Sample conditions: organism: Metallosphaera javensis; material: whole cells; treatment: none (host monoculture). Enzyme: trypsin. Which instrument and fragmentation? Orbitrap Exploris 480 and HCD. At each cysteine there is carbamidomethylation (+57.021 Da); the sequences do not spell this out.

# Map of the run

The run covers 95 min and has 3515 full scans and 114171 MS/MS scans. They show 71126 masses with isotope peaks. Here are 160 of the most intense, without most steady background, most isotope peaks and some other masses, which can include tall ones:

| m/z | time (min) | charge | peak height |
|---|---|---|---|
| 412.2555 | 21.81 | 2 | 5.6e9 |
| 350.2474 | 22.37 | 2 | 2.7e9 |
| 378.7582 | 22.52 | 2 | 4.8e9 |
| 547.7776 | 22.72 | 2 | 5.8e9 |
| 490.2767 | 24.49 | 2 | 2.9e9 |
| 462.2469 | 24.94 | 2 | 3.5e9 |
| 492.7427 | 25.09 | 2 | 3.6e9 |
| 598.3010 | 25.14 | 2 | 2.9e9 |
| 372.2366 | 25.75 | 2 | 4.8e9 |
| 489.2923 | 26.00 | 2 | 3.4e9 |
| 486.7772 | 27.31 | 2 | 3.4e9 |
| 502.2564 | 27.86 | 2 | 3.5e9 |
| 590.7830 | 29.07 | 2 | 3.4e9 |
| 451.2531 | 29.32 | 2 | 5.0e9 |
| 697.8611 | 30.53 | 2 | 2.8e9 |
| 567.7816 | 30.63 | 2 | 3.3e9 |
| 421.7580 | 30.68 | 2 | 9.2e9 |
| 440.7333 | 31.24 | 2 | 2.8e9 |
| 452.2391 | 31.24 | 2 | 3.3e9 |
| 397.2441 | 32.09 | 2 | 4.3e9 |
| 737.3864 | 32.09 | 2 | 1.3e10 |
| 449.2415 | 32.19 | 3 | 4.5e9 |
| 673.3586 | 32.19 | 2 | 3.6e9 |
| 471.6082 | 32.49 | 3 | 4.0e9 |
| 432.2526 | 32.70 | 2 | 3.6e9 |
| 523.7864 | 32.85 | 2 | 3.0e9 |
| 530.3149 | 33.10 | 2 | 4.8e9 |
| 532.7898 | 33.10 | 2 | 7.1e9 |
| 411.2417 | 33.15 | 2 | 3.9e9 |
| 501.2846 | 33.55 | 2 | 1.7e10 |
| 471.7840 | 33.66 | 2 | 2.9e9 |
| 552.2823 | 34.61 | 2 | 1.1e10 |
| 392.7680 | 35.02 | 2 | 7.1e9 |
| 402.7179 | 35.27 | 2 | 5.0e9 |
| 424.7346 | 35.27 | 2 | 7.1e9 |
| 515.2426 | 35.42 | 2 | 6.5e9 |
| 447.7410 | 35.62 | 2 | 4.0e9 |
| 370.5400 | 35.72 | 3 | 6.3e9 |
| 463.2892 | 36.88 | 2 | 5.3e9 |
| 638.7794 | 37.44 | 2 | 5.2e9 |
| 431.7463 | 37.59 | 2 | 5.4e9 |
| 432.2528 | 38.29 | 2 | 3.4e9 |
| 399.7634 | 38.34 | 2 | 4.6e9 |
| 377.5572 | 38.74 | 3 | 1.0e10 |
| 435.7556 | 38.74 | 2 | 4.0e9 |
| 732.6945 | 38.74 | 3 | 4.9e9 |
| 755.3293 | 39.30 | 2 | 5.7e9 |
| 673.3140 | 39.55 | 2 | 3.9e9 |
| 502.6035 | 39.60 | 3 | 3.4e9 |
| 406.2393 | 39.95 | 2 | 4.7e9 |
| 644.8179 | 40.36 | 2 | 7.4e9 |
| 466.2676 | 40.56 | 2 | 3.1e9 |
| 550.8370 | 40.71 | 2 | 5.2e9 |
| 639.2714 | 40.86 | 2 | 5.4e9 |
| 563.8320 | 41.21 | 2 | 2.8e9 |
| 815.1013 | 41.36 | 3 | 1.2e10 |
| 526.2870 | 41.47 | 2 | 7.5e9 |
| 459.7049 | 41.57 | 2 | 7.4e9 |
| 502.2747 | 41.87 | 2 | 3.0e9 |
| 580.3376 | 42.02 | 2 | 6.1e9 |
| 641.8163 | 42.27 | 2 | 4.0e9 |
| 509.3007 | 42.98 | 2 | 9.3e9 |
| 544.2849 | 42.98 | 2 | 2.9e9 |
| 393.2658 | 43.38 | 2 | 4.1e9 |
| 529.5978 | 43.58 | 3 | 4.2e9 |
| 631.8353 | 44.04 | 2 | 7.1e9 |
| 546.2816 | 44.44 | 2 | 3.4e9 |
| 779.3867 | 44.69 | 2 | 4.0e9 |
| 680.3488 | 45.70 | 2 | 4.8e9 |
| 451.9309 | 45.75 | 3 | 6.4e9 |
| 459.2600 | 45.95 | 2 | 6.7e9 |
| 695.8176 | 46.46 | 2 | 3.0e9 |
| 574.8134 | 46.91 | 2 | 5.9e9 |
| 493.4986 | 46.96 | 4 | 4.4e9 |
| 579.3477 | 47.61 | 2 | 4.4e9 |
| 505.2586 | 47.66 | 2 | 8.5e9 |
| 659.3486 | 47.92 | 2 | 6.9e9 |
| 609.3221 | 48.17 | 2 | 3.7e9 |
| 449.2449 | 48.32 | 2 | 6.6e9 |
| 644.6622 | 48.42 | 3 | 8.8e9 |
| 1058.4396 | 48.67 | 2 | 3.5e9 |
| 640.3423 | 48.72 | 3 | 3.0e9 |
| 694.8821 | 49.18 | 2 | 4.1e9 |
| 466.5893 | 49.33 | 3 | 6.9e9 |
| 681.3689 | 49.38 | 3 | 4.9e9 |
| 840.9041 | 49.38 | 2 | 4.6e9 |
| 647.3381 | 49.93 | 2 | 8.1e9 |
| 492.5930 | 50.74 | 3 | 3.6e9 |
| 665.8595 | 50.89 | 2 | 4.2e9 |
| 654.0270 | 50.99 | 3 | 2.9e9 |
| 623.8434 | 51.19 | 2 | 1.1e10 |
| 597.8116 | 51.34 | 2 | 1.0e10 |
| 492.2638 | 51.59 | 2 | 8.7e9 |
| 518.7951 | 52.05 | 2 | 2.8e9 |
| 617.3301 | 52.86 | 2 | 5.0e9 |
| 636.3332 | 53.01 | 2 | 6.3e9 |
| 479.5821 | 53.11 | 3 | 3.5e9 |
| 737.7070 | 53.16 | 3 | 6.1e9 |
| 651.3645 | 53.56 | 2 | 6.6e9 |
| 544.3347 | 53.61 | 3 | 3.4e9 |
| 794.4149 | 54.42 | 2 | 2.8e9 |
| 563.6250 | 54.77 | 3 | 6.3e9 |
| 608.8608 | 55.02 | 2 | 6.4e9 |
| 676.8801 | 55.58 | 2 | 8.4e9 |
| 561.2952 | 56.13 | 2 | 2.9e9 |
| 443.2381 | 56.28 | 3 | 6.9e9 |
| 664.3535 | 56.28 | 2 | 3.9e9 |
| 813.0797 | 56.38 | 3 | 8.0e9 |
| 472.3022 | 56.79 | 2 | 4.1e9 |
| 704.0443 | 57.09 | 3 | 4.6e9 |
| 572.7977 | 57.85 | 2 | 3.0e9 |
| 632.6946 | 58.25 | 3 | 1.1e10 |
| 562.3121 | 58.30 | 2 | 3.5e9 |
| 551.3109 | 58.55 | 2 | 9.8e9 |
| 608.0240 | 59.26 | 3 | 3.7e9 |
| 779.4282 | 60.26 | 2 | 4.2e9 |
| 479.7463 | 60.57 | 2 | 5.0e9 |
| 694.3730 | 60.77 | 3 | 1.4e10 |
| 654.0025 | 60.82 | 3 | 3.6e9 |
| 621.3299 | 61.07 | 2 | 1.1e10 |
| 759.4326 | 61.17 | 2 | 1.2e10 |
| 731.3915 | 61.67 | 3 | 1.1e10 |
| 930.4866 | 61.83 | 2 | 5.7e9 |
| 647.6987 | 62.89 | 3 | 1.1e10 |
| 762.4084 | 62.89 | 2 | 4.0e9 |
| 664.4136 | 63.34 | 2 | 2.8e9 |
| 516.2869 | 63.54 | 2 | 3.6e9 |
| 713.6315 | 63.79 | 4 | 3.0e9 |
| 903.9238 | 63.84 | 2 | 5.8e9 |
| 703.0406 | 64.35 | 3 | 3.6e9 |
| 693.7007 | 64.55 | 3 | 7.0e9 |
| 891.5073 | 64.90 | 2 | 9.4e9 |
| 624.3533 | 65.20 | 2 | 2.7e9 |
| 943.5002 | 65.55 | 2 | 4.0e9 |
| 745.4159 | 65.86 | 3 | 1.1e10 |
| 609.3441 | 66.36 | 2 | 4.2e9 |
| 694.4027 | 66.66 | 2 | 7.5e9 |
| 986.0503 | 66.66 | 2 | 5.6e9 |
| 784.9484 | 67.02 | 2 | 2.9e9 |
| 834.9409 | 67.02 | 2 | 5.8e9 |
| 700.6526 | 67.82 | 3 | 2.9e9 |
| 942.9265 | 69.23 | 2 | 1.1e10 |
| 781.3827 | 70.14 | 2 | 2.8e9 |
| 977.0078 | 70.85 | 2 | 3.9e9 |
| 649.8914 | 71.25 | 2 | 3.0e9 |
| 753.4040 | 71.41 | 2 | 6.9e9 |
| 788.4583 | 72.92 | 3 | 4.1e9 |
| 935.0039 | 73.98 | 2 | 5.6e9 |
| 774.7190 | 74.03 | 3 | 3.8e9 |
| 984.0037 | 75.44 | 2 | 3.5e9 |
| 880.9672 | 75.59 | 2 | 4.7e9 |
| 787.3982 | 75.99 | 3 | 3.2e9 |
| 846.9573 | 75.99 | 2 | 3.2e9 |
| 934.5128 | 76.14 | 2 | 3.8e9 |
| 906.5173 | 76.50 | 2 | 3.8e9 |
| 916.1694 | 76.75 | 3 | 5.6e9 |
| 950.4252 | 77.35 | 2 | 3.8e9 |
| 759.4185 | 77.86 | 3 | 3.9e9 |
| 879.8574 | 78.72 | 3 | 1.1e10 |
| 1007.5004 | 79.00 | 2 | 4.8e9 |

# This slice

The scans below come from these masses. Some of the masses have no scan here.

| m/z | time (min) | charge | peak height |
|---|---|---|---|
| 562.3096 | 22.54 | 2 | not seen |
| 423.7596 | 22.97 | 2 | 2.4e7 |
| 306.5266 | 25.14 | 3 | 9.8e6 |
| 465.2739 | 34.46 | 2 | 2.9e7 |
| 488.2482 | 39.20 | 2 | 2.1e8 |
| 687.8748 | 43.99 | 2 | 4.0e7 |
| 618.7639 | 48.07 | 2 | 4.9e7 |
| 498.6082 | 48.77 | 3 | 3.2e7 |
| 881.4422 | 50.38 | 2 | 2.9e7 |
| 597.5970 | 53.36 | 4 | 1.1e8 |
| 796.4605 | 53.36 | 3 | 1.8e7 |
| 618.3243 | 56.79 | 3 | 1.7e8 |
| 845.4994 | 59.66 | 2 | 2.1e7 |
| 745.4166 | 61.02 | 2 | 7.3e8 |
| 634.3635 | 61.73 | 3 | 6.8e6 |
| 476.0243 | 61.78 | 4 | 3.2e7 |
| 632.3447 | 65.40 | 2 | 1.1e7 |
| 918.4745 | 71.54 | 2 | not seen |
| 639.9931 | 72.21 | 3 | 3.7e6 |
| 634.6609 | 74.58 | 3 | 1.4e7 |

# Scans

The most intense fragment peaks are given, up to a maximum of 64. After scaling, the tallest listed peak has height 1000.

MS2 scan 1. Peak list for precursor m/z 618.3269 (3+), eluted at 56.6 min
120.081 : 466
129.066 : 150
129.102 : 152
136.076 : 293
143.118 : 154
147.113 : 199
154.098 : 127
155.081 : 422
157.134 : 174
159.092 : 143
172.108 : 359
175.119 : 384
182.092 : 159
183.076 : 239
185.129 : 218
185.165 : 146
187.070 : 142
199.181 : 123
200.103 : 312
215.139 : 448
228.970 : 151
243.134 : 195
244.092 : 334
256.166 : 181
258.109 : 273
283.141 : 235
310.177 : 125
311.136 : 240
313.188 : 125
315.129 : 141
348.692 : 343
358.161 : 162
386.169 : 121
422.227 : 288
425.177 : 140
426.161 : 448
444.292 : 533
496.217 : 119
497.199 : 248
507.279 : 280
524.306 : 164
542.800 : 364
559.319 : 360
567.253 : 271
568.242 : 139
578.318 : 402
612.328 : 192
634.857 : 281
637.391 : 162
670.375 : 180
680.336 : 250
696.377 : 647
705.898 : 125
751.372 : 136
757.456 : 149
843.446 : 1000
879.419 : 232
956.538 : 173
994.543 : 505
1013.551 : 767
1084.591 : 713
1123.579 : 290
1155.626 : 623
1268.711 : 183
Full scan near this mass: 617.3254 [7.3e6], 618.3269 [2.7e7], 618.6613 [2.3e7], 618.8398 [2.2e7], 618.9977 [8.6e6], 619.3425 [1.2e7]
Interpretation: QAGADAALAAGIFHDGVIR
Est. probability: 0.99
Annotated peaks: y1 (175.12); y4 (444.29); y5 (559.32); y6 (696.38); y6^2 (348.69); y7 (843.45); y7^2 (422.23); y8 (956.54); y9 (1013.55); y9^2 (507.28); y10 (1084.59); y10^2 (542.80); y11 (1155.63); y11^2 (578.32); y12 (1268.71); y12^2 (634.86); y13^2 (670.38); y14^2 (705.90); b2 (200.10); b2-H2O (182.09); b2-NH3 (183.08); b4-NH3 (311.14); b5-H2O (425.18); b5-NH3 (426.16); b6-H2O (496.22); b6-NH3 (497.20); b7-H2O (567.25); b8-H2O (680.34); b9-H2O (751.37); a2 (172.11); precursor-H2O^3 (612.33); internal AG (129.07); internal AL-CO (157.13); internal AL (185.13); internal AD (187.07); internal GAD (244.09); internal AAL (256.17); internal ADA (258.11); internal LAAG (313.19); internal AGAD (315.13); immonium F (120.08)

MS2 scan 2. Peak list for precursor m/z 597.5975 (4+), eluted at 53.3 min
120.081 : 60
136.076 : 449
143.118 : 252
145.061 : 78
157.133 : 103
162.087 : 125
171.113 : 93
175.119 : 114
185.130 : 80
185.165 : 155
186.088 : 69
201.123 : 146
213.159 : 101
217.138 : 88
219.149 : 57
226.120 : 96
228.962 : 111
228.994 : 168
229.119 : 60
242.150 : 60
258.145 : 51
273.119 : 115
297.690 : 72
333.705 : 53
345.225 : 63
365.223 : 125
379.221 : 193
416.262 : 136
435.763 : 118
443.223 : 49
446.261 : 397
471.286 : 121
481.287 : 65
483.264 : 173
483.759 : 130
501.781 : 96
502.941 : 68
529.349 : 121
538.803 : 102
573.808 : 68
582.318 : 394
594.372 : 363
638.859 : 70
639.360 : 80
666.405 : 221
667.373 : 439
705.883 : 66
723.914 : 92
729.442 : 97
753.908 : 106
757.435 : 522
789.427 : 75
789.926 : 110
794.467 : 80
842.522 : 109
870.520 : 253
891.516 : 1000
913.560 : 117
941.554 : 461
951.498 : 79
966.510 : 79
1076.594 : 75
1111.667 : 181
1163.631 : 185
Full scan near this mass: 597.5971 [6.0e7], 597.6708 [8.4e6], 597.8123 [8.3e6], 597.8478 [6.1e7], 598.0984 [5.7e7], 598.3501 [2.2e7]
Interpretation: VRPQLYIALGISGQPQHIAGIR
Est. probability: 0.99
Annotated peaks: y1 (175.12); y3 (345.23); y4 (416.26); y5 (529.35); y6 (666.41); y6^2 (333.71); y7 (794.47); y8 (891.52); y8^2 (446.26); y10 (1076.59); y10^2 (538.80); y11 (1163.63); y11^2 (582.32); y12^2 (638.86); y13^2 (667.37); y14^2 (723.91); b4 (481.29); b5 (594.37); b5^2 (297.69); b6 (757.44); b6^2 (379.22); b7 (870.52); b7^2 (435.76); b8 (941.55); b8^2 (471.29); b10 (1111.67); y9-NH3^2 (501.78); y11-NH3^2 (573.81); b2-NH3^2 (120.08); a6 (729.44); a7 (842.52); a8 (913.56); internal LG-CO (143.12); internal SG (145.06); internal IA-CO (157.13); internal LG (171.11); internal IA (185.13); internal GQ (186.09); internal IS (201.12); internal PQ (226.12); internal QL (242.15); internal GIS (258.15); internal SGQ (273.12); immonium Y (136.08); y12^2 M+1 (639.36)

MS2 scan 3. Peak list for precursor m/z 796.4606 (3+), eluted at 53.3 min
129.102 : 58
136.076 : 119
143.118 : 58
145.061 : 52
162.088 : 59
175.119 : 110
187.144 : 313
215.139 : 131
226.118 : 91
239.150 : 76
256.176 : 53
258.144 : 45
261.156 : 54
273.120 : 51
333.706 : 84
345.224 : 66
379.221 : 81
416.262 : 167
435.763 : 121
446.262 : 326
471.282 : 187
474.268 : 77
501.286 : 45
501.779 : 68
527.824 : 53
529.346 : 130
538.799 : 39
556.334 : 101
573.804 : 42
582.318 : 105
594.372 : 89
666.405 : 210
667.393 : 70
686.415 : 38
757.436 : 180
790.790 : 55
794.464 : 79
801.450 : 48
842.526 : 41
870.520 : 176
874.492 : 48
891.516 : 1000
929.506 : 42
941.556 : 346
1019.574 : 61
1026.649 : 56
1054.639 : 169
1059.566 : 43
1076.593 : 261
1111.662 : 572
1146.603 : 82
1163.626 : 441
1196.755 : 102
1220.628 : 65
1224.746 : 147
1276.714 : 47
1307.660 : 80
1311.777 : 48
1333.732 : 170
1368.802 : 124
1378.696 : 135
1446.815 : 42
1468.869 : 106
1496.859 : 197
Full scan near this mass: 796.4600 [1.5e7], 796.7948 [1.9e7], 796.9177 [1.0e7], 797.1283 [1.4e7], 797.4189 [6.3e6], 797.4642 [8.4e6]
The same neutral mass as scan 2, at another charge and at about the same time. Shared peaks include scan 2's y6^2, y7, y8, y8^2, y10, y10^2, y11 and y11^2.
Interpretation: VRPQLYIALGISGQPQHIAGIR
Est. probability: 0.99
Annotated peaks: y1 (175.12); y3 (345.22); y4 (416.26); y5 (529.35); y6 (666.41); y6^2 (333.71); y7 (794.46); y8 (891.52); y8^2 (446.26); y9 (1019.57); y10 (1076.59); y10^2 (538.80); y11 (1163.63); y11^2 (582.32); y12 (1276.71); y13 (1333.73); y14 (1446.82); b2 (256.18); b5 (594.37); b6 (757.44); b6^2 (379.22); b7 (870.52); b7^2 (435.76); b8 (941.56); b8^2 (471.28); b9 (1054.64); b9^2 (527.82); b10 (1111.66); b10^2 (556.33); b11 (1224.75); b12 (1311.78); b13 (1368.80); b14 (1496.86); y8-NH3 (874.49); y9-NH3^2 (501.78); y10-NH3 (1059.57); y11-NH3 (1146.60); y11-NH3^2 (573.80); b2-NH3 (239.15); a7 (842.53); a9 (1026.65); a11 (1196.76); a14 (1468.87); precursor-NH3^3 (790.79); internal SG (145.06); internal PQ (226.12); internal GIS (258.14); internal SGQ (273.12); immonium Y (136.08)

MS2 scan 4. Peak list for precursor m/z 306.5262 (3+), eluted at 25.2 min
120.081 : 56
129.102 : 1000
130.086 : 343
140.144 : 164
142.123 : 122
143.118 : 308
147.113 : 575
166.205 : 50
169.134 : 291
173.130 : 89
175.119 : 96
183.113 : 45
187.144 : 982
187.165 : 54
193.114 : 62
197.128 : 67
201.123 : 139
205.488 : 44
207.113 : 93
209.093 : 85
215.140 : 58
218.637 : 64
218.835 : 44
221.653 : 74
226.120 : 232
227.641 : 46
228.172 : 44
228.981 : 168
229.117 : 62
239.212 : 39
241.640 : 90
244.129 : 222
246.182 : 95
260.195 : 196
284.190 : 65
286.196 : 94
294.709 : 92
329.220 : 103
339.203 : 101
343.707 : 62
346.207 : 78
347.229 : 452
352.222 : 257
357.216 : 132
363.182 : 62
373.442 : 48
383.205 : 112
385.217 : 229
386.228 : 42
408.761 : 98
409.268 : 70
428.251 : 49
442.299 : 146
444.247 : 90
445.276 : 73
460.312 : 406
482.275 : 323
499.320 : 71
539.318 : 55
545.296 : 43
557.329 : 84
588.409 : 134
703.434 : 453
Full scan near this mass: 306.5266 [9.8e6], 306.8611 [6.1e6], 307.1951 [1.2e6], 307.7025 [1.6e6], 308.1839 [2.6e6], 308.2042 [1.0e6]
Interpretation: TIDKISLK
Est. probability: 0.99
Annotated peaks: y1 (147.11); y2 (260.20); y3 (347.23); y4 (460.31); y5 (588.41); y5^2 (294.71); y6 (703.43); y6^2 (352.22); y7^2 (408.76); b2 (215.14); b7^2 (386.23); y1-H2O (129.10); y1-NH3 (130.09); y3-H2O (329.22); y4-H2O (442.30); y4-H2O^2 (221.65); y5-NH3^2 (286.20); y6-NH3^2 (343.71); b2-H2O (197.13); a2 (187.14); internal IS-CO (173.13); internal IS-H2O (183.11); internal IS (201.12); internal ID (229.12); internal DK (244.13); internal IDK (357.22); internal DKIS (444.25)

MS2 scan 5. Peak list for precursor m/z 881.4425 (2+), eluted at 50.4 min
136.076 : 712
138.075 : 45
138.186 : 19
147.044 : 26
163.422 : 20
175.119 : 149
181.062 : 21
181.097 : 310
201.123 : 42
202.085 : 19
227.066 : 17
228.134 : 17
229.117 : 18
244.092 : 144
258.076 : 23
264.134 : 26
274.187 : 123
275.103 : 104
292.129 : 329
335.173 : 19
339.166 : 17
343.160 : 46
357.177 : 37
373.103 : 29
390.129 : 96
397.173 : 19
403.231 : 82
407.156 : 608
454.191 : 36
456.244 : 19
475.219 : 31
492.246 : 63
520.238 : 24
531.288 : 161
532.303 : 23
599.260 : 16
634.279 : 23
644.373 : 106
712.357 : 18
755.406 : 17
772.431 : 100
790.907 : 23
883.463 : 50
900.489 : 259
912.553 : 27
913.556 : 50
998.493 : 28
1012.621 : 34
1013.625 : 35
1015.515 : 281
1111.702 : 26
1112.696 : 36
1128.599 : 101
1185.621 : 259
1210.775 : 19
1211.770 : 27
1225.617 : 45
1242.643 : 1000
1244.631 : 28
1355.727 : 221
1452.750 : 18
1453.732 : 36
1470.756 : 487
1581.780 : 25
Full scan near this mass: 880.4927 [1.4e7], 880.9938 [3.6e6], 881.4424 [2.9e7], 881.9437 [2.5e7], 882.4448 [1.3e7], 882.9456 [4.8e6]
Interpretation: YQDIGGLDQQIQEVR
Est. probability: 0.99
Annotated peaks: y1 (175.12); y2 (274.19); y3 (403.23); y4 (531.29); y5 (644.37); y6 (772.43); y7 (900.49); y8 (1015.52); y9 (1128.60); y10 (1185.62); y11 (1242.64); y12 (1355.73); y13 (1470.76); b2 (292.13); b3 (407.16); b4 (520.24); b6 (634.28); y6-NH3 (755.41); y7-NH3 (883.46); y8-NH3 (998.49); y11-NH3 (1225.62); y13-H2O (1452.75); y13-NH3 (1453.73); y14-NH3 (1581.78); y14-H2O^2 (790.91); b2-NH3 (275.10); b3-NH3 (390.13); a2 (264.13); a4 (492.25); internal DI-CO (201.12); internal IGG (228.13); internal DI (229.12); internal QD (244.09); internal DIGG (343.16); internal QDI (357.18); immonium Y (136.08)

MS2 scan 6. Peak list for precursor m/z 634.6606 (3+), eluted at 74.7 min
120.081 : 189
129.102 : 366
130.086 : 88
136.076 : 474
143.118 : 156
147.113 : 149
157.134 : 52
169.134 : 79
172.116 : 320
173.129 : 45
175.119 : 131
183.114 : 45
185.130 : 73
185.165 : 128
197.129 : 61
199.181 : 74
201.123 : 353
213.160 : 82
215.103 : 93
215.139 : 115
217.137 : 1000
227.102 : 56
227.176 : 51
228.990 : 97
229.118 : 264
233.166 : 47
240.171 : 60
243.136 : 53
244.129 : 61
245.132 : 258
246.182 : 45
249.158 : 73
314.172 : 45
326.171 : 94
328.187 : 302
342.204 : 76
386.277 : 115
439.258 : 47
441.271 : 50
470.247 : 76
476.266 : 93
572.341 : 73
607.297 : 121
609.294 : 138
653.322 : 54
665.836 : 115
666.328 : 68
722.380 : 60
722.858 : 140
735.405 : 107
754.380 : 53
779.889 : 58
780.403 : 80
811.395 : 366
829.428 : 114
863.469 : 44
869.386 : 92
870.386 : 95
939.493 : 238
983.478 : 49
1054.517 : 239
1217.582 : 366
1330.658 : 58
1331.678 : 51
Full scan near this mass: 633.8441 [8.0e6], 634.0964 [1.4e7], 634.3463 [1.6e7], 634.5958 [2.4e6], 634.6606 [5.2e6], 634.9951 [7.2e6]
Interpretation: MIVDLIYDKGFMGMLR
Est. probability: 0.99
Annotated peaks: y1 (175.12); y4 (476.27); y6 (754.38); y7 (811.40); y8 (939.49); y8^2 (470.25); y9 (1054.52); y10 (1217.58); y10^2 (609.29); y11 (1330.66); y11^2 (665.84); y12^2 (722.38); y13^2 (779.89); y14^2 (829.43); b2 (245.13); a2 (217.14); internal IV-CO (185.17); internal LI-CO (199.18); internal DL-CO (201.12); internal IV (213.16); internal VD (215.10); internal LI (227.18); internal DL (229.12); internal DK (244.13); internal IVD (328.19); internal DLI (342.20); internal IVDL (441.27); immonium F (120.08); immonium Y (136.08)

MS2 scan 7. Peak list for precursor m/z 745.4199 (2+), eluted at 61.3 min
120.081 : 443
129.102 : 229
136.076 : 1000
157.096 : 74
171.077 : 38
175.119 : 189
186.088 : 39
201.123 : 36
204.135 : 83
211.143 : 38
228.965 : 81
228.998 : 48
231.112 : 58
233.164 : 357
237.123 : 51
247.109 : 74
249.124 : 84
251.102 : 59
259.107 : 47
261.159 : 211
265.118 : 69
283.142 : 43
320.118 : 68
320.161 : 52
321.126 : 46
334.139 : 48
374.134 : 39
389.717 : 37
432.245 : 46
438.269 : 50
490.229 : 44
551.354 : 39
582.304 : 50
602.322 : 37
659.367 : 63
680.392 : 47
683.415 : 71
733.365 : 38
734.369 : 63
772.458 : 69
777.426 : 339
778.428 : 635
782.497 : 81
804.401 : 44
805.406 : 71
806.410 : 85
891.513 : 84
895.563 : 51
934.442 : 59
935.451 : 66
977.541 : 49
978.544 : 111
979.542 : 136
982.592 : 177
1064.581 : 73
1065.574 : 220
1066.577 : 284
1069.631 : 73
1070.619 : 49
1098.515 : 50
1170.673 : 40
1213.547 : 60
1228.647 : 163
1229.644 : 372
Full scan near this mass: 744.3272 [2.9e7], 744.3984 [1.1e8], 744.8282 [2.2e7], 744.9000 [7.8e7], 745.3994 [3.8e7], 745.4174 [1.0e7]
Interpretation: GVYTSPLLNIEVGK
Est. probability: 0.99
Annotated peaks: y2 (204.14); y4 (432.25); y6 (659.37); y7 (772.46); y9 (982.59); y10 (1069.63); y11 (1170.67); b2 (157.10); b3 (320.16); b5-H2O (490.23); a2 (129.10); internal PLLN (438.27); internal PLLNI (551.35); immonium Y (136.08)

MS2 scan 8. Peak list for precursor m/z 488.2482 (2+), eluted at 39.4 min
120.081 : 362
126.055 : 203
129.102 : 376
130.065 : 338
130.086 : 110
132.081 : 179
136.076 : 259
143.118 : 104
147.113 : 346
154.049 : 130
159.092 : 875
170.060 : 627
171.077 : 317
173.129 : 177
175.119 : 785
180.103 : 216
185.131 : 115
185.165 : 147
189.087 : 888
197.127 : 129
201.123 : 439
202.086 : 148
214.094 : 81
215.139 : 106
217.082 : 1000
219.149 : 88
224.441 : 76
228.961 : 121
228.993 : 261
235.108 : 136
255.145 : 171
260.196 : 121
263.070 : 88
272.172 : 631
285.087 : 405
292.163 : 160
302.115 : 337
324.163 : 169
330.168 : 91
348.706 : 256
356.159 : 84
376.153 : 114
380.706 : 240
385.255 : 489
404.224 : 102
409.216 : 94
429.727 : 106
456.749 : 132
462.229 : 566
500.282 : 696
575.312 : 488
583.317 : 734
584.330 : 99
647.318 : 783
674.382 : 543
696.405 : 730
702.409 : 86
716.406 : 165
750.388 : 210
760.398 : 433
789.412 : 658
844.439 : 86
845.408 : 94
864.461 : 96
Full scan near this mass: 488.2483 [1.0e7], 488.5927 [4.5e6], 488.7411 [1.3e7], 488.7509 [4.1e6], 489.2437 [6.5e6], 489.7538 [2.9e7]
Interpretation: WDVISAER
Est. probability: 0.98
Annotated peaks: y1 (175.12); y4 (462.23); y5 (575.31); y6 (674.38); y7 (789.41); b2 (302.12); immonium W (159.09)

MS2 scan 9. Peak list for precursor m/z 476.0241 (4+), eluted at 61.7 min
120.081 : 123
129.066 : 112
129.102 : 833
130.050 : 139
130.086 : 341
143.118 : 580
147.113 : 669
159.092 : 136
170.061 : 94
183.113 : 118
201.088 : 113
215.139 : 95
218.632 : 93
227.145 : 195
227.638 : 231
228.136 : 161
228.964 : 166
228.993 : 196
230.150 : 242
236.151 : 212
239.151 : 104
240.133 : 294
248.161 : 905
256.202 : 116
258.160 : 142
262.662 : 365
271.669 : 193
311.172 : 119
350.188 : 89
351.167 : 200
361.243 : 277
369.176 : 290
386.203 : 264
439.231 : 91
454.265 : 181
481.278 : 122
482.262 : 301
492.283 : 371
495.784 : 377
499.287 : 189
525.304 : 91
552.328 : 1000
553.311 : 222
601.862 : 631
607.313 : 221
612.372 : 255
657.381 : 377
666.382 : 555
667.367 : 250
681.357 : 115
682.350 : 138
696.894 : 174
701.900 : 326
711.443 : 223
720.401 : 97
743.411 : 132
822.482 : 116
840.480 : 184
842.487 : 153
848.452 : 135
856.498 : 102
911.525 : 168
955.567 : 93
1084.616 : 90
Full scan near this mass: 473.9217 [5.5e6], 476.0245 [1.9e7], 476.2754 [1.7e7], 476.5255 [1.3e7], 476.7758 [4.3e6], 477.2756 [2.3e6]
Interpretation: QKEIAEVLK(me)QLDMLTK
Est. probability: 0.90
Annotated peaks: y1 (147.11); y2 (248.16); y3 (361.24); y4 (492.28); y5 (607.31); y6 (720.40); y7 (848.45); y8^2 (495.78); y9^2 (552.33); y10^2 (601.86); y11^2 (666.38); y12^2 (701.90); b3 (386.20); b4 (499.29); b6^2 (350.19); b8 (911.53); y1-H2O (129.10); y1-NH3 (130.09); y2-H2O (230.15); y11-H2O^2 (657.38); b2-H2O (239.15); b2-NH3 (240.13); b2-H2O^2 (120.08); b3-NH3 (369.18); b4-H2O (481.28); b4-NH3 (482.26); b6-H2O (681.36); b6-NH3 (682.35); b12-NH3^2 (696.89); internal AE (201.09); internal LT (215.14); internal LK(me) (256.20)

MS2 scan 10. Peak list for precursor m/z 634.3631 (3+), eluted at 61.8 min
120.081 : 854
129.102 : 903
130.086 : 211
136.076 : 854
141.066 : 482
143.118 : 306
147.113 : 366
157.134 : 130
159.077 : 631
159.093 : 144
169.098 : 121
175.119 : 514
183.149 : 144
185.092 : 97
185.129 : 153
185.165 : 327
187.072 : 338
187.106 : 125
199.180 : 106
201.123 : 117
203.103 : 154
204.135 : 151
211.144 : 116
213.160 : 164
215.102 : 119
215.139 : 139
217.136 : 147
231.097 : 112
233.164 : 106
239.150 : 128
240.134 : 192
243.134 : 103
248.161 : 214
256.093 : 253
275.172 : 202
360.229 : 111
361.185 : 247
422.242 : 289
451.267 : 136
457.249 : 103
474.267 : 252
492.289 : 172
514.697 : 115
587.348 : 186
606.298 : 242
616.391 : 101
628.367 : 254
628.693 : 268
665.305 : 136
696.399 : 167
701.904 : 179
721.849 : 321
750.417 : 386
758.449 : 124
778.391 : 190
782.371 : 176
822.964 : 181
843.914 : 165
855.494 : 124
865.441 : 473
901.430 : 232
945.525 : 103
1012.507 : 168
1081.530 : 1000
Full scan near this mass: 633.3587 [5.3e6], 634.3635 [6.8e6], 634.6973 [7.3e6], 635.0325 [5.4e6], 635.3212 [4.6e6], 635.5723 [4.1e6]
Interpretation: QKEIAEVLK(me)QLDMLTK
Est. probability: 0.20
Alternative assignments: QKEIAEVLKQLD(me)MLTK - 0.10; QKEIAE(me)VLKQLDMLTK - 0.05
Too few site-determining ions to place the modification firmly.
Annotated peaks for the first candidate: y1 (147.11); y2 (248.16); y4 (492.29); y12^2 (701.90); y13^2 (758.45); y14^2 (822.96); y1-H2O (129.10); y1-NH3 (130.09); y4-H2O (474.27); b2-H2O (239.15); b2-NH3 (240.13); b2-H2O^2 (120.08); b3-NH3^2 (185.09); b12-H2O^2 (696.40); precursor-H2O^3 (628.37); precursor-NH3^3 (628.69)

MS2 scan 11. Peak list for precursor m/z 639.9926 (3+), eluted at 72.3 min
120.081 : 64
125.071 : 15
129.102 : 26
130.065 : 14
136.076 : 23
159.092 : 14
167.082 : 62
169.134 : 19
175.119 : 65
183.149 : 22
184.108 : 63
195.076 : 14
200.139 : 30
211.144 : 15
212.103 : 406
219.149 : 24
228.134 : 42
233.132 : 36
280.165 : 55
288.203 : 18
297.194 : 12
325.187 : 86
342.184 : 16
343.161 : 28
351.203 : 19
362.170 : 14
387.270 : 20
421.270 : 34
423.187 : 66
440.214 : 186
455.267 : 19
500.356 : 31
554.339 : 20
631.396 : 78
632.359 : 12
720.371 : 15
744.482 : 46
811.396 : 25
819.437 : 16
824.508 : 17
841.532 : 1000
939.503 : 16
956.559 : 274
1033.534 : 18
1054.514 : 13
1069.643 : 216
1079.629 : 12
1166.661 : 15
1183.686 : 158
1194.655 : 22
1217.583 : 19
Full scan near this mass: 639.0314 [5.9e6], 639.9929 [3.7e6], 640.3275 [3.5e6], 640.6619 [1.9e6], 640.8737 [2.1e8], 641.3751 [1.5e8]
Against scan 6, the neutral mass is about 16.00 Da heavier. Recurring here: that scan's y1, y7, y9 and y10.
Interpretation: M(ox)IVDLIYDKGFMGMLR
Est. probability: 0.90
Annotated peaks: y1 (175.12); y2 (288.20); y7 (811.40); y9 (1054.51); y10 (1217.58); b3-H2O (342.18); a2 (233.13); immonium F (120.08); immonium Y (136.08)

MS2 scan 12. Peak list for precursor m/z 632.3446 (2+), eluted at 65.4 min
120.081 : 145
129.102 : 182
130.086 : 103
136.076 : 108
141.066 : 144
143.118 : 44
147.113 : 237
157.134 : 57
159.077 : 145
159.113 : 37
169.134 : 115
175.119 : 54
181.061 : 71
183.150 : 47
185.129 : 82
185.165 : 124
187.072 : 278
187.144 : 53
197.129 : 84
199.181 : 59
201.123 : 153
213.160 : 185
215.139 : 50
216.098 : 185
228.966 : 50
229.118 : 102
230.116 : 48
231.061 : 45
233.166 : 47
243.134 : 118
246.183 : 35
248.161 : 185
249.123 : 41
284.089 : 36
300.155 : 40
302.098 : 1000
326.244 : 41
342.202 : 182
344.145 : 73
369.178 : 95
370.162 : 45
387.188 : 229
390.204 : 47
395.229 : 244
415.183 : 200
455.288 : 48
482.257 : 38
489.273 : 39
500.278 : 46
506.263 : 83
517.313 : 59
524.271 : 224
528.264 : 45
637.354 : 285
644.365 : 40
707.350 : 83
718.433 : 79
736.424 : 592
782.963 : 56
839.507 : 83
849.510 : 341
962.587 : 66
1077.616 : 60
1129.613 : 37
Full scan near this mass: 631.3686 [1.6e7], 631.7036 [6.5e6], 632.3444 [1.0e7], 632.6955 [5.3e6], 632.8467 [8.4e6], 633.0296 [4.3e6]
Interpretation: ADDLIVIEFTK
Est. probability: 0.99
Annotated peaks: y1 (147.11); y2 (248.16); y3 (395.23); y4 (524.27); y5 (637.35); y6 (736.42); y7 (849.51); y8 (962.59); y9 (1077.62); b2 (187.07); b3 (302.10); b4 (415.18); b5 (528.26); y1-H2O (129.10); y1-NH3 (130.09); y4-H2O (506.26); b3-H2O (284.09); a2 (159.08); a4 (387.19); internal IV-CO (185.17); internal DL-CO (201.12); internal IV (213.16); internal IE-CO (215.14); internal DL (229.12); internal DD (231.06); internal IE (243.13); internal FT (249.12); internal LIV (326.24); internal DLI (342.20); internal DDL (344.15); internal IEF (390.20); internal IVIE (455.29); internal VIEF (489.27); immonium F (120.08)

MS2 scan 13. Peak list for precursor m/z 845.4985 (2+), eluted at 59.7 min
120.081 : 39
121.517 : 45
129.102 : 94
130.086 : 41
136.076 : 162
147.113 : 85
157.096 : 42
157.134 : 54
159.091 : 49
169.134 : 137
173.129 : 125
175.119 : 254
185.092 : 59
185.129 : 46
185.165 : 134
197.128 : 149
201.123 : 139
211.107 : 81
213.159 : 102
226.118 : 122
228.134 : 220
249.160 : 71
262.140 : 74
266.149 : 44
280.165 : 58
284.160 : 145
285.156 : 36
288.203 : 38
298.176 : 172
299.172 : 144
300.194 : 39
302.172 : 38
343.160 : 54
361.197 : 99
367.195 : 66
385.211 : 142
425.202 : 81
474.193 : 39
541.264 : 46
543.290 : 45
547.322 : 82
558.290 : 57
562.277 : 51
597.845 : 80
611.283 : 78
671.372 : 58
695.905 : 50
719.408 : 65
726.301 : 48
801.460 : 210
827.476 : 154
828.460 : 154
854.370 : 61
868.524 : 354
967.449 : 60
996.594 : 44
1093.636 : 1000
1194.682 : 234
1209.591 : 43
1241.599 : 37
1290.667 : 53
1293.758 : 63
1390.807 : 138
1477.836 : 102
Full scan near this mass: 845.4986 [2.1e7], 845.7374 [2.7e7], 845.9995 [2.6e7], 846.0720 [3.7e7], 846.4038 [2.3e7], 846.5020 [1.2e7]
Interpretation: VISPVTPQPLAIEAVR
Est. probability: 0.99
Annotated peaks: y1 (175.12); y8 (868.52); y10 (1093.64); y10^2 (547.32); y11 (1194.68); y11^2 (597.85); y12 (1293.76); y13 (1390.81); y13^2 (695.91); y14 (1477.84); b2 (213.16); b3 (300.19); a2 (185.17); internal SPV-H2O (266.15); internal ISP-H2O (280.17); internal SPV (284.16); internal ISP (298.18); internal SPVT (385.21)
Likely interfering peptide: VQALEEANNDLENKIQDWYDK [z=3] - y1 (147.11); b2 (228.13); y2 (262.14); b3 (299.17); y3 (425.20); y4 (611.28); y6 (854.37); y7 (967.45); y9 (1209.59)

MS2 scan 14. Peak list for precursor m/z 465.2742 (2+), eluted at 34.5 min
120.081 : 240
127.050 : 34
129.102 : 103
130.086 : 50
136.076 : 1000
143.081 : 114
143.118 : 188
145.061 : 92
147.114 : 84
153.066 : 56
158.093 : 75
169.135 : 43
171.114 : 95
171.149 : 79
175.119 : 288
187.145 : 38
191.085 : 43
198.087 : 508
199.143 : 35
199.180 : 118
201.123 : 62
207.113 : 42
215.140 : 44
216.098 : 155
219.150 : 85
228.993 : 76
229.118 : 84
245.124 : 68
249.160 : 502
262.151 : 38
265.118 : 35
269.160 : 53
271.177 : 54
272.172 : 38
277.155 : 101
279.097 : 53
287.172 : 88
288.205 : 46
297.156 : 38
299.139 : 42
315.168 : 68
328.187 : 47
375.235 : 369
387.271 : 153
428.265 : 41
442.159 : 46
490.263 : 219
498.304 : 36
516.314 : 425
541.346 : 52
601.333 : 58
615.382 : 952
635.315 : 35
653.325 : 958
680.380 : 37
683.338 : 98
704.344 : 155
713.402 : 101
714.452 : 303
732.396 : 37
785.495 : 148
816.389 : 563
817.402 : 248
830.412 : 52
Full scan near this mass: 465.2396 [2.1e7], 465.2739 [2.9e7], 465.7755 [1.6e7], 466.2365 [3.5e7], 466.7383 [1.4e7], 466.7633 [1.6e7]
Interpretation: GSAVVEVLR
Est. probability: 0.99
Annotated peaks: y1 (175.12); y2 (288.21); y3 (387.27); y4 (516.31); y5 (615.38); y6 (714.45); y7 (785.50); b2 (145.06); b3 (216.10); b4 (315.17); y1-NH3 (158.09); y2-NH3 (271.18); y4-H2O (498.30); b2-H2O (127.05); b3-H2O (198.09); b4-H2O (297.16); a4 (287.17); internal VVE (328.19)

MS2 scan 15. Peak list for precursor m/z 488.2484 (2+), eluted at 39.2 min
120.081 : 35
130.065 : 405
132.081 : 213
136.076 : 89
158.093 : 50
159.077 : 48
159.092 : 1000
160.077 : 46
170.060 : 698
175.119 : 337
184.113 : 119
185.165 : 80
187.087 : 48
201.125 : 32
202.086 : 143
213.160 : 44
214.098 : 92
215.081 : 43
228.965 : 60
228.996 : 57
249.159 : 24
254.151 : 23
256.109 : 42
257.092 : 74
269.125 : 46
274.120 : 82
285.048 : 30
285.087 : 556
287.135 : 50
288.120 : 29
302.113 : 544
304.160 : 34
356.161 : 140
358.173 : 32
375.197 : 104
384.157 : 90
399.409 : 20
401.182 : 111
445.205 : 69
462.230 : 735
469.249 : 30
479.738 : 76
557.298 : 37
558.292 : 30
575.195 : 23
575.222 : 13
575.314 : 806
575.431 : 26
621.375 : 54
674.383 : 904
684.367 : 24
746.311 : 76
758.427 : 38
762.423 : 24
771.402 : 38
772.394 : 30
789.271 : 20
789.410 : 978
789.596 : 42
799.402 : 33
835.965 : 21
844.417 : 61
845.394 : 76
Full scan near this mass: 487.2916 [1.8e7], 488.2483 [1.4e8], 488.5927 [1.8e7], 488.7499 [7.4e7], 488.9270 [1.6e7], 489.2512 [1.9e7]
Same precursor as scan 8 and at about the same time. Recurring here: that scan's b2, y1, y4, y5, y6 and y7.
Interpretation: WDVISAER
Est. probability: 0.99
Annotated peaks: y1 (175.12); y2 (304.16); y3 (375.20); y4 (462.23); y5 (575.31); y6 (674.38); y7 (789.41); b2 (302.11); b3 (401.18); y1-NH3 (158.09); y2-NH3 (287.14); y3-NH3 (358.17); y4-NH3 (445.21); y5-H2O (557.30); y5-NH3 (558.29); y7-H2O (771.40); a2 (274.12); precursor-NH3^2 (479.74); internal SA (159.08); internal VI-CO (185.17); internal IS (201.13); internal VI (213.16); internal SAE (288.12); immonium W (159.09)

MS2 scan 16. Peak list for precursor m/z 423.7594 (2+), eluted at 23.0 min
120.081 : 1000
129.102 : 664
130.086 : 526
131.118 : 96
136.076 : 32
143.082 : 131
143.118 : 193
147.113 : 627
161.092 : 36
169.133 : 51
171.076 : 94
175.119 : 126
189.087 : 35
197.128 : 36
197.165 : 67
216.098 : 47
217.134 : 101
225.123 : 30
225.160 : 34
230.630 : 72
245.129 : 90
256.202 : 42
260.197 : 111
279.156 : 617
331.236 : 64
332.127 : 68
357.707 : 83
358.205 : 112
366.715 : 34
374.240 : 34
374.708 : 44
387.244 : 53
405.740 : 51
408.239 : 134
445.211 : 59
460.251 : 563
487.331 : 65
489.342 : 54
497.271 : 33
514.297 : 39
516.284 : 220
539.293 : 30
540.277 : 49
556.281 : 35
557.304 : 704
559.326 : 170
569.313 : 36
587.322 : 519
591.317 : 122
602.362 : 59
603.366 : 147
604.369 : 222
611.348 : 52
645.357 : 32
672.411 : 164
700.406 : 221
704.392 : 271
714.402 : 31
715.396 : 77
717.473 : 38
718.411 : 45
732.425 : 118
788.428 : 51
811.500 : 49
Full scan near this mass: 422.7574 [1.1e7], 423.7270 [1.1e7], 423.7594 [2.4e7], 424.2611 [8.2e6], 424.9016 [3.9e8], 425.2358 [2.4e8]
Interpretation: K(me)LMEALK
Est. probability: 0.75
Alternative assignments: K(me)IMEALK - 0.15
The I/L forms fit the peaks equally well.
Annotated peaks for the first candidate: y1 (147.11); y2 (260.20); y3 (331.24); y5 (591.32); b2 (256.20); b3 (387.24); b4 (516.28); b5 (587.32); b6 (700.41); y1-H2O (129.10); y1-NH3 (130.09); b5-H2O (569.31); a5 (559.33); a6 (672.41); internal MEA (332.13); internal LMEA (445.21)

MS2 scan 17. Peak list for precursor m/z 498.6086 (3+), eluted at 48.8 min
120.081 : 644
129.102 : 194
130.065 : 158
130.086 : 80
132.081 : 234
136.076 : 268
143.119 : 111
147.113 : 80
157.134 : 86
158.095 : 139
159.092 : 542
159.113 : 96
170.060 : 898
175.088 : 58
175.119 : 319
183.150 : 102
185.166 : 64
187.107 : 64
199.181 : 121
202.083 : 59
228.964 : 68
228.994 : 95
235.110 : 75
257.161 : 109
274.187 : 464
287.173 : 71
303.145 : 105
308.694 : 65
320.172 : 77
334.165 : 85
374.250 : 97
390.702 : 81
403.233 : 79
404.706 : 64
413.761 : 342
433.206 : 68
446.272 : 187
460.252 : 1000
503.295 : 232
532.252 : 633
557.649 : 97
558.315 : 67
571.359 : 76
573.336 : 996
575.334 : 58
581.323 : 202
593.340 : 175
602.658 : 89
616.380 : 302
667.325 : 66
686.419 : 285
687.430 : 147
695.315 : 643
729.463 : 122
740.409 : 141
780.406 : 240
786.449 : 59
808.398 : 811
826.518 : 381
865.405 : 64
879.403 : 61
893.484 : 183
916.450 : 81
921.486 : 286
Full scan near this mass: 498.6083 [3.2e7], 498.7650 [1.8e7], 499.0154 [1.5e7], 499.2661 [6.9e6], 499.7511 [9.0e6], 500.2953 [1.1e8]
Interpretation: YRPDYLIIGEVR
Est. probability: 0.99
Annotated peaks: y1 (175.12); y2 (274.19); y3 (403.23); y4 (460.25); y5 (573.34); y5^2 (287.17); y6 (686.42); b2 (320.17); b4 (532.25); b5 (695.32); b6 (808.40); b6^2 (404.71); b7 (921.49); y1-NH3 (158.10); y2-NH3 (257.16); b2-NH3 (303.15); a5 (667.33); a6 (780.41); a7 (893.48); immonium Y (136.08)

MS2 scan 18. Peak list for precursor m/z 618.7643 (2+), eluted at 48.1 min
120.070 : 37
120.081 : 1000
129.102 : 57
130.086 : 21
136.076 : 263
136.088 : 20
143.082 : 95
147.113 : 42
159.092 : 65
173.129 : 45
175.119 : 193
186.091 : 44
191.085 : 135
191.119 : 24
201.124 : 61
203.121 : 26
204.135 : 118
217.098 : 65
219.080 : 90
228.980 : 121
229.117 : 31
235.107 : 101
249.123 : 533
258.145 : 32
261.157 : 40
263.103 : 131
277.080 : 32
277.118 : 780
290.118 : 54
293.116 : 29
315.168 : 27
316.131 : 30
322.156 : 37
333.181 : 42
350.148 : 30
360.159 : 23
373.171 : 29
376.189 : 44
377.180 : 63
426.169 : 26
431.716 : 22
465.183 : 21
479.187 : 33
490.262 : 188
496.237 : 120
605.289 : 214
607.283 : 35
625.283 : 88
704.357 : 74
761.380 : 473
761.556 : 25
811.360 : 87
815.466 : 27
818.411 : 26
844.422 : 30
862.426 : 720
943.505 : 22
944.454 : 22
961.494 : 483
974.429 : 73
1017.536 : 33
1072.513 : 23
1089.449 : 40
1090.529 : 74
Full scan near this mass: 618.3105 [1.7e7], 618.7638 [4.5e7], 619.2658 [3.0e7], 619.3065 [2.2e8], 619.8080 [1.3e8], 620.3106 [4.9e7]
Interpretation: FDYWEYEGK
Est. probability: 0.99
Annotated peaks: y1 (147.11); y2 (204.14); y3 (333.18); y4 (496.24); y5 (625.28); y6 (811.36); y7 (974.43); y8 (1089.45); b2 (263.10); b3 (426.17); y1-H2O (129.10); y1-NH3 (130.09); y3-H2O (315.17); y5-H2O (607.28); a2 (235.11); immonium F (120.08); immonium Y (136.08); immonium W (159.09)
Likely interfering peptide: FEVTGVDISDR [z=2] - y1 (175.12); b2 (277.12); b3 (376.19); y3 (377.18); y4 (490.26); y5 (605.29); y6 (704.36); y7 (761.38); y8 (862.43); y9 (961.49)

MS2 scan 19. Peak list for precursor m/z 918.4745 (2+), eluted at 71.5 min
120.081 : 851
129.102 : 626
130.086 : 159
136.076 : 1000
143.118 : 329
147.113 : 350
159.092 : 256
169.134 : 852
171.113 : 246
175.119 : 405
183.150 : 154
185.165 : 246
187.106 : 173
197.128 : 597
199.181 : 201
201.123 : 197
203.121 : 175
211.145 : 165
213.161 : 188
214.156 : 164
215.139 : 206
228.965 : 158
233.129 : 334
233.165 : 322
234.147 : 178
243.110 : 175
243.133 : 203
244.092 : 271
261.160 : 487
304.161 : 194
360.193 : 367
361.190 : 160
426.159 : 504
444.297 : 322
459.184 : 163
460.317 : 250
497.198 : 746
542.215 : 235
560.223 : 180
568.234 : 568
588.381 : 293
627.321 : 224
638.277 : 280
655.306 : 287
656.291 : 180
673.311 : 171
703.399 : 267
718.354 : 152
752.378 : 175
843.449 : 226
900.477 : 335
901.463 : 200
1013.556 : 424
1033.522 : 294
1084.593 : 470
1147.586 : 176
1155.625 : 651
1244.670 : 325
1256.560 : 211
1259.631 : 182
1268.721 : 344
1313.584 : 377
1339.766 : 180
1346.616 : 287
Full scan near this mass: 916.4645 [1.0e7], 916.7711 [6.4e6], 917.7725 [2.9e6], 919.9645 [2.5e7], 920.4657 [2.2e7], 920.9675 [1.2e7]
Against scan 1, this peptide measures about 17.02 Da lighter. Shared peaks include that scan's y1, y4, y7, y9, y10, y11 and y12.
Interpretation: (pyro)-QAGADAALAAGIFHDGVIR
Est. probability: 0.99
Annotated peaks: y1 (175.12); y4 (444.30); y7 (843.45); y9 (1013.56); y10 (1084.59); y11 (1155.63); y12 (1268.72); y13 (1339.77); b5 (426.16); b6 (497.20); b7 (568.23); b14-H2O (1259.63); internal GAD (244.09); immonium F (120.08)

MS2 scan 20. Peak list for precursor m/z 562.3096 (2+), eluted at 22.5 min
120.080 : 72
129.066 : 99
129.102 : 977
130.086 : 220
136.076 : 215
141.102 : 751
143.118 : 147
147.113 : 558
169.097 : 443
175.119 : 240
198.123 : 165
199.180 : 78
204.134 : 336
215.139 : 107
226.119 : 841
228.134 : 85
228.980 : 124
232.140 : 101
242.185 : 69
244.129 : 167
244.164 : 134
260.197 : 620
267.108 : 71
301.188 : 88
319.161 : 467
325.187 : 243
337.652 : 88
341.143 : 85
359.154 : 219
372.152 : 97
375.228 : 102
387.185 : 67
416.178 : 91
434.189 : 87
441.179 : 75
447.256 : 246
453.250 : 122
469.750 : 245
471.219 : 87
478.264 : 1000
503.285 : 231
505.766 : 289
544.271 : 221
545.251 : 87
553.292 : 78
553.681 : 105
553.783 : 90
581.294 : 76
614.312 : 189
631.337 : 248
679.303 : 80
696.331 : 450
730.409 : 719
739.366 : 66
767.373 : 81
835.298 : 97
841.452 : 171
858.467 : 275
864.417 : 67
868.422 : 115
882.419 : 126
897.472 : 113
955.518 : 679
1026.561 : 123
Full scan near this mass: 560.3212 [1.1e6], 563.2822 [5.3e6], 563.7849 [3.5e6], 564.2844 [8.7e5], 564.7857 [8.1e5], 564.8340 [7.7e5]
Interpretation: PAPQVQGADLK
Est. probability: 0.99
Annotated peaks: y1 (147.11); y2 (260.20); y3 (375.23); y5 (503.29); y6 (631.34); y7 (730.41); y8 (858.47); y9 (955.52); y9^2 (478.26); y10 (1026.56); b2 (169.10); b9 (864.42); y1-H2O (129.10); y1-NH3 (130.09); y2-H2O (242.19); y6-NH3 (614.31); y8-NH3 (841.45); y9-NH3^2 (469.75); a2 (141.10); internal GA (129.07); internal PQ-CO (198.12); internal PQ (226.12); internal QV (228.13); internal PQV (325.19); internal QGAD (372.15)

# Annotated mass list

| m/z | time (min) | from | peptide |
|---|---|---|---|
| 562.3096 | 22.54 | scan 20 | PAPQVQGADLK |
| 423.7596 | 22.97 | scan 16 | K(me)LMEALK (I or L uncertain) |
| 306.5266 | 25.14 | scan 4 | TIDKISLK |
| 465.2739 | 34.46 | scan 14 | GSAVVEVLR |
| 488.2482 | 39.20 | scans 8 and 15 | WDVISAER |
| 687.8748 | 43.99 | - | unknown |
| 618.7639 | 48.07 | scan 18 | FDYWEYEGK |
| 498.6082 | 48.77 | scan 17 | YRPDYLIIGEVR |
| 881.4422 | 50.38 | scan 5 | YQDIGGLDQQIQEVR |
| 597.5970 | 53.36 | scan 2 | VRPQLYIALGISGQPQHIAGIR |
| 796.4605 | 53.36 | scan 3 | VRPQLYIALGISGQPQHIAGIR |
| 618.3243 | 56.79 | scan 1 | QAGADAALAAGIFHDGVIR |
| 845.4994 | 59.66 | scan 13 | VISPVTPQPLAIEAVR |
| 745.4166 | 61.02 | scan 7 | GVYTSPLLNIEVGK |
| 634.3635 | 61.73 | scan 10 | QKEIAEVLK(me)QLDMLTK (only a guess) |
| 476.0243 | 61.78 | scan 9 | QKEIAEVLK(me)QLDMLTK |
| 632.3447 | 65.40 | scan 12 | ADDLIVIEFTK |
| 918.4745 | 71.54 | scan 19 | (pyro)-QAGADAALAAGIFHDGVIR |
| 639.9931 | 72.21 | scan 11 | M(ox)IVDLIYDKGFMGMLR |
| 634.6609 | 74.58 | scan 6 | MIVDLIYDKGFMGMLR |